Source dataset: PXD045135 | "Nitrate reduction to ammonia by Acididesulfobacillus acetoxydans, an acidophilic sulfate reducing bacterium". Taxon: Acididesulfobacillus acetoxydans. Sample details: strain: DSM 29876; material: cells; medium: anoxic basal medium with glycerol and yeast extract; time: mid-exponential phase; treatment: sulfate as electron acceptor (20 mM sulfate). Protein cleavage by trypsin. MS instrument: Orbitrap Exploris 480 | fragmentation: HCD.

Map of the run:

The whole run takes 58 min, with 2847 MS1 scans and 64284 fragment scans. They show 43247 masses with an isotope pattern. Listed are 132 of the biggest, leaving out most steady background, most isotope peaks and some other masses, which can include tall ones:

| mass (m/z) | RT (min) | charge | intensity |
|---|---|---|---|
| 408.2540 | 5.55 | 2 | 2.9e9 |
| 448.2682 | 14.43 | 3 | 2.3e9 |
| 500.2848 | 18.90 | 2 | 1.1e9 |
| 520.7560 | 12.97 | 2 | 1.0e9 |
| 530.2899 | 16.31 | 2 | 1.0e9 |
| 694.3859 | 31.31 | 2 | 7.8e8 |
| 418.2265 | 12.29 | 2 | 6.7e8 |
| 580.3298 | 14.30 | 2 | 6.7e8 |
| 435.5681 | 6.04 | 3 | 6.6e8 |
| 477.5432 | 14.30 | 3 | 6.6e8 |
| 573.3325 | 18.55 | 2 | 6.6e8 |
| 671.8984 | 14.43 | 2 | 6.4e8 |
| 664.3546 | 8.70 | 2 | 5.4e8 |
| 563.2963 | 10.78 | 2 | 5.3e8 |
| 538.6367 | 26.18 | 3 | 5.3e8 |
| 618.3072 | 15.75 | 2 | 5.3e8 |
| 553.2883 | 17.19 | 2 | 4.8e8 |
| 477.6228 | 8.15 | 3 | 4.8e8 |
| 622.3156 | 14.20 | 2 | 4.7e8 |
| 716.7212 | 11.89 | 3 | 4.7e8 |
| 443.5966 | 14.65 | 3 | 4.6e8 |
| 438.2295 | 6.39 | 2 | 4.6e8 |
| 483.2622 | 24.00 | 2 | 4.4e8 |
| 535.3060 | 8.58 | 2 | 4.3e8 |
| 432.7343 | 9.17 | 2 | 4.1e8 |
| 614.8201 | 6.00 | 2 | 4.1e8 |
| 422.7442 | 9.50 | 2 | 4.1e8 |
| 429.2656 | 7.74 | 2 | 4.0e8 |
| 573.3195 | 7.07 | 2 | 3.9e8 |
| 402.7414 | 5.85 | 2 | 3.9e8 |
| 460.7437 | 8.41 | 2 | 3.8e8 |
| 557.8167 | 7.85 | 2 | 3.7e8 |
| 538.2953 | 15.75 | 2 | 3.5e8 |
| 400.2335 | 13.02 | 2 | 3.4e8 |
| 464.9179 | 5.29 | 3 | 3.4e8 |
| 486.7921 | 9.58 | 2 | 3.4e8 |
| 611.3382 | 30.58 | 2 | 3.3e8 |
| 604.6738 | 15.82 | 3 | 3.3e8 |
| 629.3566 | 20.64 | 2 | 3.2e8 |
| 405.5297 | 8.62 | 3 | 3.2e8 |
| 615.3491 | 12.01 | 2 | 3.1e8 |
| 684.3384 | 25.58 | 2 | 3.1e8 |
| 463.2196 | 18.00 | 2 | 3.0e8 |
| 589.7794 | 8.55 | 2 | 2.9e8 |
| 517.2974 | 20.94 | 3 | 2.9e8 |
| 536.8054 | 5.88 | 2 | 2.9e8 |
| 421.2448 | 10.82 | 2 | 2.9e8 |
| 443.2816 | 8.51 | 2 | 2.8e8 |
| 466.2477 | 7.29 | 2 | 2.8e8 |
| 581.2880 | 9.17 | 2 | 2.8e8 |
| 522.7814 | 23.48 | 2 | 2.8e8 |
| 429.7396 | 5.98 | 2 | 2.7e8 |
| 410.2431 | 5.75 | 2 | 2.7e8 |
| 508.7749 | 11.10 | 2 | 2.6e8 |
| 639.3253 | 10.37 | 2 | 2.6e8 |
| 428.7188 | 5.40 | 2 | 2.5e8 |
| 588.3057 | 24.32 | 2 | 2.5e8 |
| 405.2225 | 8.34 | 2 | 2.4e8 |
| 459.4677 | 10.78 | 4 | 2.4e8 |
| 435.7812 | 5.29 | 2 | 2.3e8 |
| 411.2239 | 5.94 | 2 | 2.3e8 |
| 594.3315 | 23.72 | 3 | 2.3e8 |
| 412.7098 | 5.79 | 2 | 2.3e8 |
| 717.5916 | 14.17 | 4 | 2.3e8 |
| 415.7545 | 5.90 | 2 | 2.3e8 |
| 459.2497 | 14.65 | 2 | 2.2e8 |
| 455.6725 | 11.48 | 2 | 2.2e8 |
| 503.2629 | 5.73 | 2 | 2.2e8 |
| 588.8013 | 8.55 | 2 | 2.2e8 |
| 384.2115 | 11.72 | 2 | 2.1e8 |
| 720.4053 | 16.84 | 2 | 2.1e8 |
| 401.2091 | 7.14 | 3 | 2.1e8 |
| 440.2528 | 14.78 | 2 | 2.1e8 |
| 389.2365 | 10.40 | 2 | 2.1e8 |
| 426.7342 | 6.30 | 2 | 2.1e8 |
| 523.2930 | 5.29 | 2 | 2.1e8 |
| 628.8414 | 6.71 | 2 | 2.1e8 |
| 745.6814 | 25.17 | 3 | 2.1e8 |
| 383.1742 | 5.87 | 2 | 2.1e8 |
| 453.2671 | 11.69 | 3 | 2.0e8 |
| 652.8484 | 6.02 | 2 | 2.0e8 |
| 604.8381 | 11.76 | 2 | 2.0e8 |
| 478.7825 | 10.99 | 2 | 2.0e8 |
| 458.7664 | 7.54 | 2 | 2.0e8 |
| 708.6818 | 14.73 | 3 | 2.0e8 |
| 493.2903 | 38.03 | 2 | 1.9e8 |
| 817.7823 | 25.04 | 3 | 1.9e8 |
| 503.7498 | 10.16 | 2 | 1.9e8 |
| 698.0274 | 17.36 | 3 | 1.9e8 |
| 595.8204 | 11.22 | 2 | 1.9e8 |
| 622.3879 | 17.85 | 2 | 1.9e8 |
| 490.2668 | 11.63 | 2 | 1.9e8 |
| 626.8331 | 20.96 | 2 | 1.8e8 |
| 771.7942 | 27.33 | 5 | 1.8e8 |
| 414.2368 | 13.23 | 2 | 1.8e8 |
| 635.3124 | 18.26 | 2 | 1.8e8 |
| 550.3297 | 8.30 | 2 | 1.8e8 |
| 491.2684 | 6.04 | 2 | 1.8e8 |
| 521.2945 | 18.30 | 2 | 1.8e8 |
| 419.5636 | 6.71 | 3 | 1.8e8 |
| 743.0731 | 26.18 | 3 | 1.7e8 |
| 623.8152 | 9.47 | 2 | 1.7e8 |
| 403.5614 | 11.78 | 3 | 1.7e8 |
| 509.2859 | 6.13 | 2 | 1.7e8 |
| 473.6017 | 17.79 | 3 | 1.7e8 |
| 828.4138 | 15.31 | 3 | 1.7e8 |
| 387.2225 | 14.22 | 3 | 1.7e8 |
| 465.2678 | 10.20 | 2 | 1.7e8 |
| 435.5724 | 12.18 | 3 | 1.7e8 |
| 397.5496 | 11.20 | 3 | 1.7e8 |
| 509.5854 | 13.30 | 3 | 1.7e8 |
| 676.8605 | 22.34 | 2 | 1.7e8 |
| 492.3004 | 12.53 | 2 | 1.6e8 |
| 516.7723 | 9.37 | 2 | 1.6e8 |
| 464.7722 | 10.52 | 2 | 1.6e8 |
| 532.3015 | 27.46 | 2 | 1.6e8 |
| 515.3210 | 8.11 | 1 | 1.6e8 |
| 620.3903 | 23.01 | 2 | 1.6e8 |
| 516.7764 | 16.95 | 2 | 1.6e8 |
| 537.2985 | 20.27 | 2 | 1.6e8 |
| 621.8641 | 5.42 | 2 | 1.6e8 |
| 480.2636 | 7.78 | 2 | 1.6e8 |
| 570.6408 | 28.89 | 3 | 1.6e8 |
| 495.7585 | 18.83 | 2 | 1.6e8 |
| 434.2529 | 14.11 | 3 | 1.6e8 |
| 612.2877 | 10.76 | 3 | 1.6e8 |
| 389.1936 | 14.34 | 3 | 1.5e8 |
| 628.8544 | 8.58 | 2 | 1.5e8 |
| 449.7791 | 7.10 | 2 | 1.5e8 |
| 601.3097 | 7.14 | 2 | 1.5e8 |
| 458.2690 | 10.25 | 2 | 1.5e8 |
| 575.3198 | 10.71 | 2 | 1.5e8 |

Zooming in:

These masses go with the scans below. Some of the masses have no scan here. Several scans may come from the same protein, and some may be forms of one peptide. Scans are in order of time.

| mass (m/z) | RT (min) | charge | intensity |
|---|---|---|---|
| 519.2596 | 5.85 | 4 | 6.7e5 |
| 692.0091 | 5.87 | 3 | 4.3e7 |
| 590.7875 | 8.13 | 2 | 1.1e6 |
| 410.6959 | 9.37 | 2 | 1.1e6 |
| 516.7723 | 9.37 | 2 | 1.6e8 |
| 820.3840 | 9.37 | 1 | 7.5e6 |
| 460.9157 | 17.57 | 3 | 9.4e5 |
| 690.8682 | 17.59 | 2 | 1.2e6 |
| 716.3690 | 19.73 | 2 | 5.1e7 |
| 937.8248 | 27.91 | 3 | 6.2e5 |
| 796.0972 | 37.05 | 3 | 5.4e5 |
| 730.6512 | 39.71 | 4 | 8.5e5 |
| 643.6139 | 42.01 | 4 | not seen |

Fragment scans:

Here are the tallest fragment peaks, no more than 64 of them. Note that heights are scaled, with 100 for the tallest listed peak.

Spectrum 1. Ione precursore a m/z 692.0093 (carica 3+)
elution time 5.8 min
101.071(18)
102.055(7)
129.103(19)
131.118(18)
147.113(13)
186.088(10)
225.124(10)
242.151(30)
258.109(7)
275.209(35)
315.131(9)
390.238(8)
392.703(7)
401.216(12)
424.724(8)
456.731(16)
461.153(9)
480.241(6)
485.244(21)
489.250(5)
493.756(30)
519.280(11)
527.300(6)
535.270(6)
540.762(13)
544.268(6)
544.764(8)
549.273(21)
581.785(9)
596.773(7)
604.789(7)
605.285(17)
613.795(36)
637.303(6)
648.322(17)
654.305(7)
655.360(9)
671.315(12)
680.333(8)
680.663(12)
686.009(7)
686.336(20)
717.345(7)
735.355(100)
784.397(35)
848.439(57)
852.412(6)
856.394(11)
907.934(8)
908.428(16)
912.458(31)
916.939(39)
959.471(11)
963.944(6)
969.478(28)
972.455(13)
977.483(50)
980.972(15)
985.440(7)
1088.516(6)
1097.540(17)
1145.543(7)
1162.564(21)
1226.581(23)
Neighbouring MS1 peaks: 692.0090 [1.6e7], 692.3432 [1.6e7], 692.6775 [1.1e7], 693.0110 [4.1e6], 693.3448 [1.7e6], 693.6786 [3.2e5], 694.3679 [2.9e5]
Labelled peaks:
ion	m/z
y(6)	735.355
y(7)	848.439
y(8)	977.483
y(15)++	916.939
b(10)++	613.795
b(6)	784.397
y(2)	275.209
b(7)	912.458
b(2)	242.151
b(8)	969.478
b(10)	1226.581
b(9)++	549.273
b(8)++	485.244
y(10)	1162.564
parent-NH3+++	686.336
y(1)-H2O	129.103
immonium Q	101.071
b(9)	1097.540
y(5)	648.322
b(10)-NH3++	605.285
b(7)++	456.731
y(15)-NH3++	908.428
y(16)++	980.972
b(9)-NH3++	540.762
y(1)	147.113
y(16)-NH3++	972.455
y(4)	519.280
y(8)-H2O	959.471
b(2)-NH3	225.124
QG internal	186.088
SEED internal	461.153
EQG internal	315.131
b(5)	655.360
y(10)++	581.785
y(3)	390.238
y(15)-H2O++	907.934
y(7)++	424.724
y(9)-NH3++	544.764
QE internal	258.109
immonium E	102.055
y(6)-H2O	717.345
parent-H2O+++	686.009
b(10)-H2O++	604.789
b(6)++	392.703
y(10)-NH3	1145.543
y(9)-H2O++	544.268
b(4)	527.300
y(9)-NH3	1088.516
y(14)++	852.412
y(11)-NH3++	637.303
y(8)-H2O++	480.241
y(8)++	489.250
Candidates, best first: {"LQERQEQGQEISEEDKK": 0.99}
From: Control of competence regulator ComK, YlbF/YmcA (DEACI_2602, A0A8S0WZF5)

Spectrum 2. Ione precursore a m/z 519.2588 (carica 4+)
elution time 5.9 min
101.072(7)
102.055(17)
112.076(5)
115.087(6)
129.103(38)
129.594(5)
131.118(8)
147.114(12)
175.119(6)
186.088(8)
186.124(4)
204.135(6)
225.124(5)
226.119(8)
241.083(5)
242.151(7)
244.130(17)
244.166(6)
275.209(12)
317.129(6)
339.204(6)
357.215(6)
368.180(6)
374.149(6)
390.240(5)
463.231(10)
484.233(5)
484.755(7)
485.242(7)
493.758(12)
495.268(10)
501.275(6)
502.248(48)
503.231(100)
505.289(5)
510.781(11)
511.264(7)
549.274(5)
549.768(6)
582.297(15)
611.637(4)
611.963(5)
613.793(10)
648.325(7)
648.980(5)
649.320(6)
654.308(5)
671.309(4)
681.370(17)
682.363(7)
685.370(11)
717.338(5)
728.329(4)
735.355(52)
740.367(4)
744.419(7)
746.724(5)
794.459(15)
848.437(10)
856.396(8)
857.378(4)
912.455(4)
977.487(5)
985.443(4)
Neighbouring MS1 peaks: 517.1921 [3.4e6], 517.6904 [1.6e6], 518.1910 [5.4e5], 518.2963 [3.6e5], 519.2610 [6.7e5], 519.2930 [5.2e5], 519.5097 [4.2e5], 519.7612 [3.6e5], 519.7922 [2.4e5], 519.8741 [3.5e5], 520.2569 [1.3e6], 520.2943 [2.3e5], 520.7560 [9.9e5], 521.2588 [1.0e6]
The same neutral mass as scan 1, at another charge and at about the same time. Shared peaks include that scan's b(10)++, y(1), y(2), y(3), y(5), y(6), y(7) and y(8).
Labelled peaks:
ion	m/z
y(6)	735.355
y(4)-NH3	502.248
y(1)-H2O	129.103
immonium E	102.055
y(1)	147.114
y(2)	275.209
y(7)	848.437
b(10)++	613.793
y(5)	648.325
b(8)++	485.242
b(2)	242.151
immonium Q	101.072
y(6)++	368.180
y(4)-H2O	501.275
y(8)	977.487
b(2)-NH3	225.124
y(16)+++	654.308
y(2)-NH3++	129.594
y(6)-H2O	717.338
b(9)++	549.274
y(3)	390.240
y(15)+++	611.637
b(7)	912.455
Candidates, best first: {"LQERQEQGQEISEEDKK": 0.99}
From: Control of competence regulator ComK, YlbF/YmcA (DEACI_2602, A0A8S0WZF5)

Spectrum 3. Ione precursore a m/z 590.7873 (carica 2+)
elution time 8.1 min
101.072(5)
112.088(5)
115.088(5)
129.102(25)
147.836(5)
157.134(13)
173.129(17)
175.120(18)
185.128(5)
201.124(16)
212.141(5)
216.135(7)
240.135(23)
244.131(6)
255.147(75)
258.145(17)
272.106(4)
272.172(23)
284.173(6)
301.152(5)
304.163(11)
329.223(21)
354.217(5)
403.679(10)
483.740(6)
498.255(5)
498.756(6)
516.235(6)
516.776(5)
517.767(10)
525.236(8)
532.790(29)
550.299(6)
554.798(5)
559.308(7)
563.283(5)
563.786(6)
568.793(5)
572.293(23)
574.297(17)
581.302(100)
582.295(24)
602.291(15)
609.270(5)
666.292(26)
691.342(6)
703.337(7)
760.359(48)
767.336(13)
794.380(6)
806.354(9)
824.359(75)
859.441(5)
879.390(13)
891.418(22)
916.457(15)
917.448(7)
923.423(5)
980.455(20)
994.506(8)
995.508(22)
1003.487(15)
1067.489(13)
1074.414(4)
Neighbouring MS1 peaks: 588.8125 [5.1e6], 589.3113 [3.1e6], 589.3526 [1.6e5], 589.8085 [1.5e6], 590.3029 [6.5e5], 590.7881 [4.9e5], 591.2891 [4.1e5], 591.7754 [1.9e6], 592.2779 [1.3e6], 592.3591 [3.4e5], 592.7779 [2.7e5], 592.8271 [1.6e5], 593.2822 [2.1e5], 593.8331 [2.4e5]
Labelled peaks:
ion	m/z
y(8)	824.359
y(8)-CH4SO	760.359
y(6)	666.292
b(7)	572.293
b(3)-H2O	240.135
y(10)	980.455
y(1)	175.120
b(3)	258.145
a(2)	173.129
b(2)	201.124
y(6)-CH4SO	602.291
y(11)-CH4SO	1003.487
y(10)-CH4SO	916.457
y(7)	767.336
y(11)	1067.489
y(8)-H2O++	403.679
y(8)-H2O	806.354
y(11)-H2O++	525.236
y(7)-CH4SO	703.337
SGV internal	244.131
SGVG internal	301.152
y(5)	609.270
immonium R-NH3	112.088
y(9)	923.423
Candidates, best first: {"ISGVGTGTDAM(+15.99)R": 0.99}
From: propanoyl-CoA C-acyltransferase (DEACI_1320, A0A8S0XVX5)

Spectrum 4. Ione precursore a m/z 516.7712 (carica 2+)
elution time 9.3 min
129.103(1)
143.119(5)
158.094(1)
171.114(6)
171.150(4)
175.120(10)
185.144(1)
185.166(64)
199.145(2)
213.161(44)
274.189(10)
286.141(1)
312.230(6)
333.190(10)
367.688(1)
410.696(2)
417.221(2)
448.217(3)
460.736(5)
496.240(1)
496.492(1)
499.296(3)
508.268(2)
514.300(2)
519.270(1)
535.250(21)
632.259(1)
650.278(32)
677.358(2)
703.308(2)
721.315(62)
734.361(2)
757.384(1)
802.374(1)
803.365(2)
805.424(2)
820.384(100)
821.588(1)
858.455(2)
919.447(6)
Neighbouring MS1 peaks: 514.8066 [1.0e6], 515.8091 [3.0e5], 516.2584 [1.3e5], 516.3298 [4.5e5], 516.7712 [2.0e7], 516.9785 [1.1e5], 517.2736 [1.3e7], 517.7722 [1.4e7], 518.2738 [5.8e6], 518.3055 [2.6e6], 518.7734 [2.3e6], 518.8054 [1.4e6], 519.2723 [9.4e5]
Labelled peaks:
ion	m/z
y(8)	820.384
a(2)	185.166
y(7)	721.315
b(2)	213.161
y(6)	650.278
y(5)	535.250
y(3)	333.190
y(1)	175.120
b(3)	312.230
VA internal	171.114
y(9)	919.447
VA-CO internal	143.119
VV-CO internal	171.150
y(4)	448.217
VV internal	199.145
y(7)-H2O	703.308
y(8)++	410.696
y(1)-NH3	158.094
y(8)-H2O	802.374
VAD internal	286.141
Candidates, best first: {"LVVADSDSAR": 0.99}
From: Small ribosomal subunit protein bS16 (rpsP, A0A8S0Y430)
Probably mixed in: ARQYPLER, 2+, precursor 516.79. Ions: y(4) 514.300, b(4) 519.270, y(6) 805.424, b(7) 858.455

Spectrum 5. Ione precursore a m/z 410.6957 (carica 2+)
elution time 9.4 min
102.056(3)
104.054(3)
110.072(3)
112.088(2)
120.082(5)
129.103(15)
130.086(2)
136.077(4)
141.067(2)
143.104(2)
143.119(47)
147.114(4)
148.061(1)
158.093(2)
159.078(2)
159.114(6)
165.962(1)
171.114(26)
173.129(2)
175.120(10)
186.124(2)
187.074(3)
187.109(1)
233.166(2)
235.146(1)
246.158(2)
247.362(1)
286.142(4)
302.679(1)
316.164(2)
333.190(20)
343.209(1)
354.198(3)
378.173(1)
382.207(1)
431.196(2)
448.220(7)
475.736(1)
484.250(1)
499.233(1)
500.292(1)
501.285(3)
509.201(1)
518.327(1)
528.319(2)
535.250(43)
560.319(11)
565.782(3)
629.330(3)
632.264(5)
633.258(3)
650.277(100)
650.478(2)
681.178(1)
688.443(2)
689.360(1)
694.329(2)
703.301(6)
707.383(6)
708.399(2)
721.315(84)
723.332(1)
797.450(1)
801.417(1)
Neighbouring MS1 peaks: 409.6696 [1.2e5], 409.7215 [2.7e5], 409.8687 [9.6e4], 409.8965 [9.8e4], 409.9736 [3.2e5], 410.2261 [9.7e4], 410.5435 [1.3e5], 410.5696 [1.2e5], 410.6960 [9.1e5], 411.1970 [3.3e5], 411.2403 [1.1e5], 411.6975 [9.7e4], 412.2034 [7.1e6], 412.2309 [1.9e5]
Relative to scan 4, the neutral mass is about 212.15 Da lighter. The two peak together, so the shorter may have broken off the longer in the ion source. Shared peaks include scan 4's y(1), y(3), y(4), y(5), y(6) and y(7).
Labelled peaks:
ion	m/z
y(6)	650.277
y(7)	721.315
a(2)	143.119
y(5)	535.250
b(2)	171.114
y(3)	333.190
y(1)	175.120
y(4)	448.220
y(7)-H2O	703.301
y(6)-H2O	632.264
b(3)	286.142
AD internal	187.074
SA-H2O internal	141.067
SA internal	159.078
y(1)-NH3	158.093
y(2)	246.158
immonium R-NH3	112.088
y(3)-NH3	316.164
Candidates, best first: {"VADSDSAR": 0.99}
From: Small ribosomal subunit protein bS16 (rpsP, A0A8S0Y430)

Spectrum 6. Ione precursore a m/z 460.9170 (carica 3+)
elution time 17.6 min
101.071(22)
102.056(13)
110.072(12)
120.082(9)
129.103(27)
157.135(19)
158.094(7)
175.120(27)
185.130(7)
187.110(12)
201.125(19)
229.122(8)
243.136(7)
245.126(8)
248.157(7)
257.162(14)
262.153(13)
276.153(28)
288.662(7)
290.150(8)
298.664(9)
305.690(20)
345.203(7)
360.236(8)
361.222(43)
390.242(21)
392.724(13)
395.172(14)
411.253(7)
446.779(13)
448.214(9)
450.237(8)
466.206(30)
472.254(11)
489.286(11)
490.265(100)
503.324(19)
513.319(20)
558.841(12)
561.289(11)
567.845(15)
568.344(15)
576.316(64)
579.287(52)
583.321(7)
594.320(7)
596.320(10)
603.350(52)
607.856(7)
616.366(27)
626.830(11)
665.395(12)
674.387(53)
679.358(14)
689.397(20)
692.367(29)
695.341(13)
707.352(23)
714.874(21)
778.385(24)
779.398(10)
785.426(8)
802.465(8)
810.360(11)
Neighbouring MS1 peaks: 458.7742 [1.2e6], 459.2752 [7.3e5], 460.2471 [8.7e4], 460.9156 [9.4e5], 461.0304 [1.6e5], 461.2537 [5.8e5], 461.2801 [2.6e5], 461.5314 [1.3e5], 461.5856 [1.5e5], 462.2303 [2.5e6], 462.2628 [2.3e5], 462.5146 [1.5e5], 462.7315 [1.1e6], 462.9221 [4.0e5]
Labelled peaks:
ion	m/z
y(4)	490.265
y(6)	674.387
b(6)	579.287
y(5)	603.350
y(3)	361.222
b(5)	466.206
y(1)	175.120
b(8)	778.385
b(7)	707.352
a(2)	101.071
AL-CO internal	157.135
EV-CO internal	201.125
a(7)	679.358
b(4)	395.172
y(7)-H2O++	392.724
immonium E	102.056
y(2)	262.153
immonium H	110.072
VS internal	187.110
b(6)-H2O	561.289
y(11)++	626.830
y(4)-H2O	472.254
y(7)-NH3	785.426
EV internal	229.122
y(2)-NH3	245.126
b(6)++	290.150
AL internal	185.130
y(1)-NH3	158.094
LE internal	243.136
Candidates, best first: {"AGHEALQALEVSR": 0.99}
From: FmdE, Molybdenum formylmethanofuran dehydrogenase operon (DEACI_1996, A0A8S0WGW3)
Probably mixed in: KSSFELLSEGRK, 3+, precursor 460.92. Ions: y(3) 360.236, b(4) 450.237, y(5) 576.316, y(6) 689.397, b(6) 692.367

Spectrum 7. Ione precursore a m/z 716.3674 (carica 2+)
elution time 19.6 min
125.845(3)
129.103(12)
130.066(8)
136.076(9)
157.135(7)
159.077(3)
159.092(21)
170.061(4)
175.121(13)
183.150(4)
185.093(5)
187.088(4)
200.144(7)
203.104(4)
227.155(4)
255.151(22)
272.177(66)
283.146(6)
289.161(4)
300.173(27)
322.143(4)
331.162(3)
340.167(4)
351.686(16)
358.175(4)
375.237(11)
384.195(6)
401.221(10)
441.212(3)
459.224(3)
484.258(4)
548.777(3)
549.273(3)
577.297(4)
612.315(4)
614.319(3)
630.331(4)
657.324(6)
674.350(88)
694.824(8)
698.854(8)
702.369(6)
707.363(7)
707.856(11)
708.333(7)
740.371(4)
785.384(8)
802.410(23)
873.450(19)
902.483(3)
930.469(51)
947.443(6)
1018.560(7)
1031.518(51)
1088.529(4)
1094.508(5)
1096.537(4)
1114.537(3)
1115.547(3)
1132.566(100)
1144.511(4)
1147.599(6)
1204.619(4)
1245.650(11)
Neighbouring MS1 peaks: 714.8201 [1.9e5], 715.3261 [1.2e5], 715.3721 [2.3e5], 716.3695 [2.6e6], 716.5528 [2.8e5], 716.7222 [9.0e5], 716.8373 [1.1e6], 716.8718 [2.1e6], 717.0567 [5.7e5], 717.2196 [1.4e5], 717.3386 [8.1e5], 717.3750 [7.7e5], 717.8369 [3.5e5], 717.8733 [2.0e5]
Labelled peaks:
ion	m/z
y(11)	1132.566
y(6)	674.350
a(2)	272.177
y(9)	930.469
y(10)	1031.518
b(2)	300.173
y(7)	802.410
immonium W	159.092
y(8)	873.450
y(1)	175.121
y(3)	375.237
parent-NH3++	707.856
y(12)	1245.650
b(3)	401.221
y(7)-NH3	785.384
parent-H2O++	707.363
y(6)-NH3	657.324
PS internal	185.093
b(4)-H2O	484.258
b(6)	630.331
TT internal	203.104
y(5)	577.297
b(7)-H2O	740.371
TGAQ internal	358.175
b(6)-H2O	612.315
y(11)-NH3	1115.547
y(12)-H2O++	614.319
TTGA internal	331.162
TG internal	159.077
Candidates, best first: {"WLTTGAQPSDTVR": 0.99}
From: Small ribosomal subunit protein bS16 (rpsP, A0A8S0Y430)

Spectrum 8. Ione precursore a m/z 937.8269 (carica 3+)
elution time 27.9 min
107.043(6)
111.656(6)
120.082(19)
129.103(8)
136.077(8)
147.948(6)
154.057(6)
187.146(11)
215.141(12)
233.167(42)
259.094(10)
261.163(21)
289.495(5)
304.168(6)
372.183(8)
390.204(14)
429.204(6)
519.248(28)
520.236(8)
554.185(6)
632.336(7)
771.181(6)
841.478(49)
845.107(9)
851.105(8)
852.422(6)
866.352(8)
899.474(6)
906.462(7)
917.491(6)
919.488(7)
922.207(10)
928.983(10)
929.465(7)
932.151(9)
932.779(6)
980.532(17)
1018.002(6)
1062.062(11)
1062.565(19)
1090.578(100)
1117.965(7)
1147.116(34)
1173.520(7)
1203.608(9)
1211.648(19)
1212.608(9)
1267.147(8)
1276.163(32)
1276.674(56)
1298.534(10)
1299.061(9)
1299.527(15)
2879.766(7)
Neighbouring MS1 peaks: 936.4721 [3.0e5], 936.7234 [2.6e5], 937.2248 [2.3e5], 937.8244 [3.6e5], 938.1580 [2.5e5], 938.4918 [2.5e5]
Labelled peaks:
ion	m/z
y(18)++	1090.578
y(21)++ M+1	1276.674
y(14)++	841.478
a(2)	233.167
y(19)++	1147.116
y(21)++	1276.163
b(4)	519.248
b(2)	261.163
y(17)++ M+1	1062.565
immonium F	120.082
y(20)++	1211.648
y(16)++	980.532
b(3)	390.204
y(17)++	1062.062
EE internal	259.094
parent-NH3+++	932.151
y(21)+++	851.105
y(21)-H2O++	1267.147
y(1)-H2O	129.103
immonium Y	136.077
y(4)	520.236
IEE internal	372.183
b(5)	632.336
EEIG internal	429.204
b(7)	852.422
Candidates, best first: {"FIEEIGYYDPTKRPEVLKIDEEK": 0.90}
From: Small ribosomal subunit protein bS16 (rpsP, A0A8S0Y430)

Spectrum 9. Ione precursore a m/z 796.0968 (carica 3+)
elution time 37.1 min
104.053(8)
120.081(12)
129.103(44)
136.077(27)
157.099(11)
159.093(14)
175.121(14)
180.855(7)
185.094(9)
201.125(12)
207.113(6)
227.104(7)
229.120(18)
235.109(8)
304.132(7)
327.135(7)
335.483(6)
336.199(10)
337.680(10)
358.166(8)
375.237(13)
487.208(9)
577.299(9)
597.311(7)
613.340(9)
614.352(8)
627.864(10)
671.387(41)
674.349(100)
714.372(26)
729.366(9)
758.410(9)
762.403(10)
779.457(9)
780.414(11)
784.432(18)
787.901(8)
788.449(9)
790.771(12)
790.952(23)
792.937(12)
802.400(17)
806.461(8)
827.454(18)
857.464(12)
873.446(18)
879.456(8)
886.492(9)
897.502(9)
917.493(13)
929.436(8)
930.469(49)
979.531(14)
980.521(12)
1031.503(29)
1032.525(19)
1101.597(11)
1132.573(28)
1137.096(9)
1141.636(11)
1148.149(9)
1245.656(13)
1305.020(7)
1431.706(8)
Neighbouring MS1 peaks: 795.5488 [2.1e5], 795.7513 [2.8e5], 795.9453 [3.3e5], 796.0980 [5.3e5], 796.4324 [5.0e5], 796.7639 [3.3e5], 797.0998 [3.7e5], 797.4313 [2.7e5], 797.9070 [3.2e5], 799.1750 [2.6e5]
Compared with scan 7, the neutral mass is about 954.55 Da heavier. Shared peaks include that scan's y(5), y(6), y(7), y(8), y(9), y(10), y(11) and y(12).
Labelled peaks:
ion	m/z
y(6)	674.349
y(9)	930.469
y(10)	1031.503
y(11)	1132.573
b(6)	714.372
b(7)	827.454
b(14)-NH3++	784.432
b(2)	229.120
y(8)	873.446
y(7)	802.400
immonium W	159.093
y(1)	175.121
y(12)	1245.656
y(3)	375.237
b(14)++	792.937
a(2)	201.125
b(9)	1141.636
PS-CO internal	157.099
y(14)++	780.414
b(10)++	627.864
y(6)++	337.680
y(5)	577.299
PS internal	185.094
b(4)	487.208
y(20)++	1137.096
y(16)++	886.492
y(13)	1431.706
b(3)	358.166
Candidates, best first: {"IDEEKVLKWLTTGAQPSDTVR": 0.99}
From: Small ribosomal subunit protein bS16 (rpsP, A0A8S0Y430)

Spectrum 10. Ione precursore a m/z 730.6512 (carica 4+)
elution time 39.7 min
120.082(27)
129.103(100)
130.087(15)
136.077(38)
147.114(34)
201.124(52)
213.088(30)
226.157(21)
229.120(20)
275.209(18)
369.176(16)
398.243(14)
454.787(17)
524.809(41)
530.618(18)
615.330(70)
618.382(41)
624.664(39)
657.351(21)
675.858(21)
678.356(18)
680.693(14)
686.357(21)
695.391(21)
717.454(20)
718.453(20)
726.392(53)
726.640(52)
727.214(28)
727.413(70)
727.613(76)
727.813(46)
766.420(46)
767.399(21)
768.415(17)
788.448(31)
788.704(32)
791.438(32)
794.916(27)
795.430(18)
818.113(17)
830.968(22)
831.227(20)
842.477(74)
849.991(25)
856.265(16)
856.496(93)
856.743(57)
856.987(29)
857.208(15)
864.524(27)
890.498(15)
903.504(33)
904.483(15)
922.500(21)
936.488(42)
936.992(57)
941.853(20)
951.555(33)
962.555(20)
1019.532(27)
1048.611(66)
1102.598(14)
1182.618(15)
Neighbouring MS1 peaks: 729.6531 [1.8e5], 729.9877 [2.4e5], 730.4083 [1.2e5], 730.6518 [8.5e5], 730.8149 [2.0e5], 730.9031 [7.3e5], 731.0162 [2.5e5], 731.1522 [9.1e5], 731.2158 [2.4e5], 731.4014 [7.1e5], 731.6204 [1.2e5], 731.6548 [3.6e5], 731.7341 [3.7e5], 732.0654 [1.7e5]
Labelled peaks:
ion	m/z
y(1)-H2O	129.103
b(7)	727.413
y(4)-NH3++	201.124
immonium Y	136.077
y(1)	147.114
y(7)	791.438
y(12)++	675.858
y(6)	678.356
y(10)	1182.618
y(1)-NH3	130.087
y(8)	890.498
Candidates, best first: {"SAALQQKLRVDSSALPAYEVLEMATVK with an M+1 precursor": 0.90}
From: 5-methylthioadenosine/S-adenosylhomocysteine deaminase (mtaD, A0A8S0W4Z5)

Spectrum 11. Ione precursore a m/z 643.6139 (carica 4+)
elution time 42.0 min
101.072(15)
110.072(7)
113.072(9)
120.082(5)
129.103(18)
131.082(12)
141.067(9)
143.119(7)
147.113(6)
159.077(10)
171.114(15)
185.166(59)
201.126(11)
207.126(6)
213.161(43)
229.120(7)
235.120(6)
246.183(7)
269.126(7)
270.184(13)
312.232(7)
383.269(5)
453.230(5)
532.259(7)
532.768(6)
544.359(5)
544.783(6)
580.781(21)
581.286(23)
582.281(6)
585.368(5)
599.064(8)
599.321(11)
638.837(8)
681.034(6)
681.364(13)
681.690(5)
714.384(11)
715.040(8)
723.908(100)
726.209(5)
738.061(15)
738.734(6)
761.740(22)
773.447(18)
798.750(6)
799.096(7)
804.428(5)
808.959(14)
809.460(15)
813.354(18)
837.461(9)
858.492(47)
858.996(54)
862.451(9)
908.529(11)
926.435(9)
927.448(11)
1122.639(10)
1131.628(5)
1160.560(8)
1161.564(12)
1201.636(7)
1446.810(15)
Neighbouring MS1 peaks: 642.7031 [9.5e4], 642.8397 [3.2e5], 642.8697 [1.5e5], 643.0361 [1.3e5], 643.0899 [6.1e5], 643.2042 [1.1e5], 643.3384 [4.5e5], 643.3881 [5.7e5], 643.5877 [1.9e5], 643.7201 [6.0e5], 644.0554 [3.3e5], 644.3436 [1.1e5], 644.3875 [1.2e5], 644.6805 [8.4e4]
Labelled peaks: nothing assigned
Candidates, best first: unknown

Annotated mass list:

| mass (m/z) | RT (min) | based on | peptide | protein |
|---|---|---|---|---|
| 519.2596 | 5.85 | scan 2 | LQERQEQGQEISEEDKK | Control of competence regulator ComK, YlbF/YmcA (A0A8S0WZF5) |
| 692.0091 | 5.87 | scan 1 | LQERQEQGQEISEEDKK | Control of competence regulator ComK, YlbF/YmcA (A0A8S0WZF5) |
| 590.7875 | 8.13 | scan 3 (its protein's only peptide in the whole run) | ISGVGTGTDAM(+15.99)R | propanoyl-CoA C-acyltransferase (A0A8S0XVX5) (rests on one peptide) |
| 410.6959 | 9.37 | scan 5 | VADSDSAR | rpsP |
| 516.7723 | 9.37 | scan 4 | LVVADSDSAR | rpsP |
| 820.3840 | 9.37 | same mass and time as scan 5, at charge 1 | VADSDSAR | rpsP |
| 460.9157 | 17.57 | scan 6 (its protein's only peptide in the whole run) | AGHEALQALEVSR | FmdE, Molybdenum formylmethanofuran dehydrogenase operon (A0A8S0WGW3) (rests on one peptide) |
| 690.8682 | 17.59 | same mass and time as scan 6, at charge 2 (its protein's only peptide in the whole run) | AGHEALQALEVSR | FmdE, Molybdenum formylmethanofuran dehydrogenase operon (A0A8S0WGW3) (rests on one peptide) |
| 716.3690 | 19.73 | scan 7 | WLTTGAQPSDTVR | rpsP |
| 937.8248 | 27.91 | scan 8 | FIEEIGYYDPTKRPEVLKIDEEK | rpsP |
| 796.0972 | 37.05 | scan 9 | IDEEKVLKWLTTGAQPSDTVR | rpsP |
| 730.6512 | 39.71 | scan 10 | SAALQQKLRVDSSALPAYEVLEMATVK with an M+1 precursor | mtaD |
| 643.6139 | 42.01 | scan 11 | unknown | - |

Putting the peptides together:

- Scans 4, 5, 7, 8 and 9: 5 peptides of Small ribosomal subunit protein bS16 (rpsP, A0A8S0Y430). These scans cover residues 20-29 and 33-71 of its 87 residues.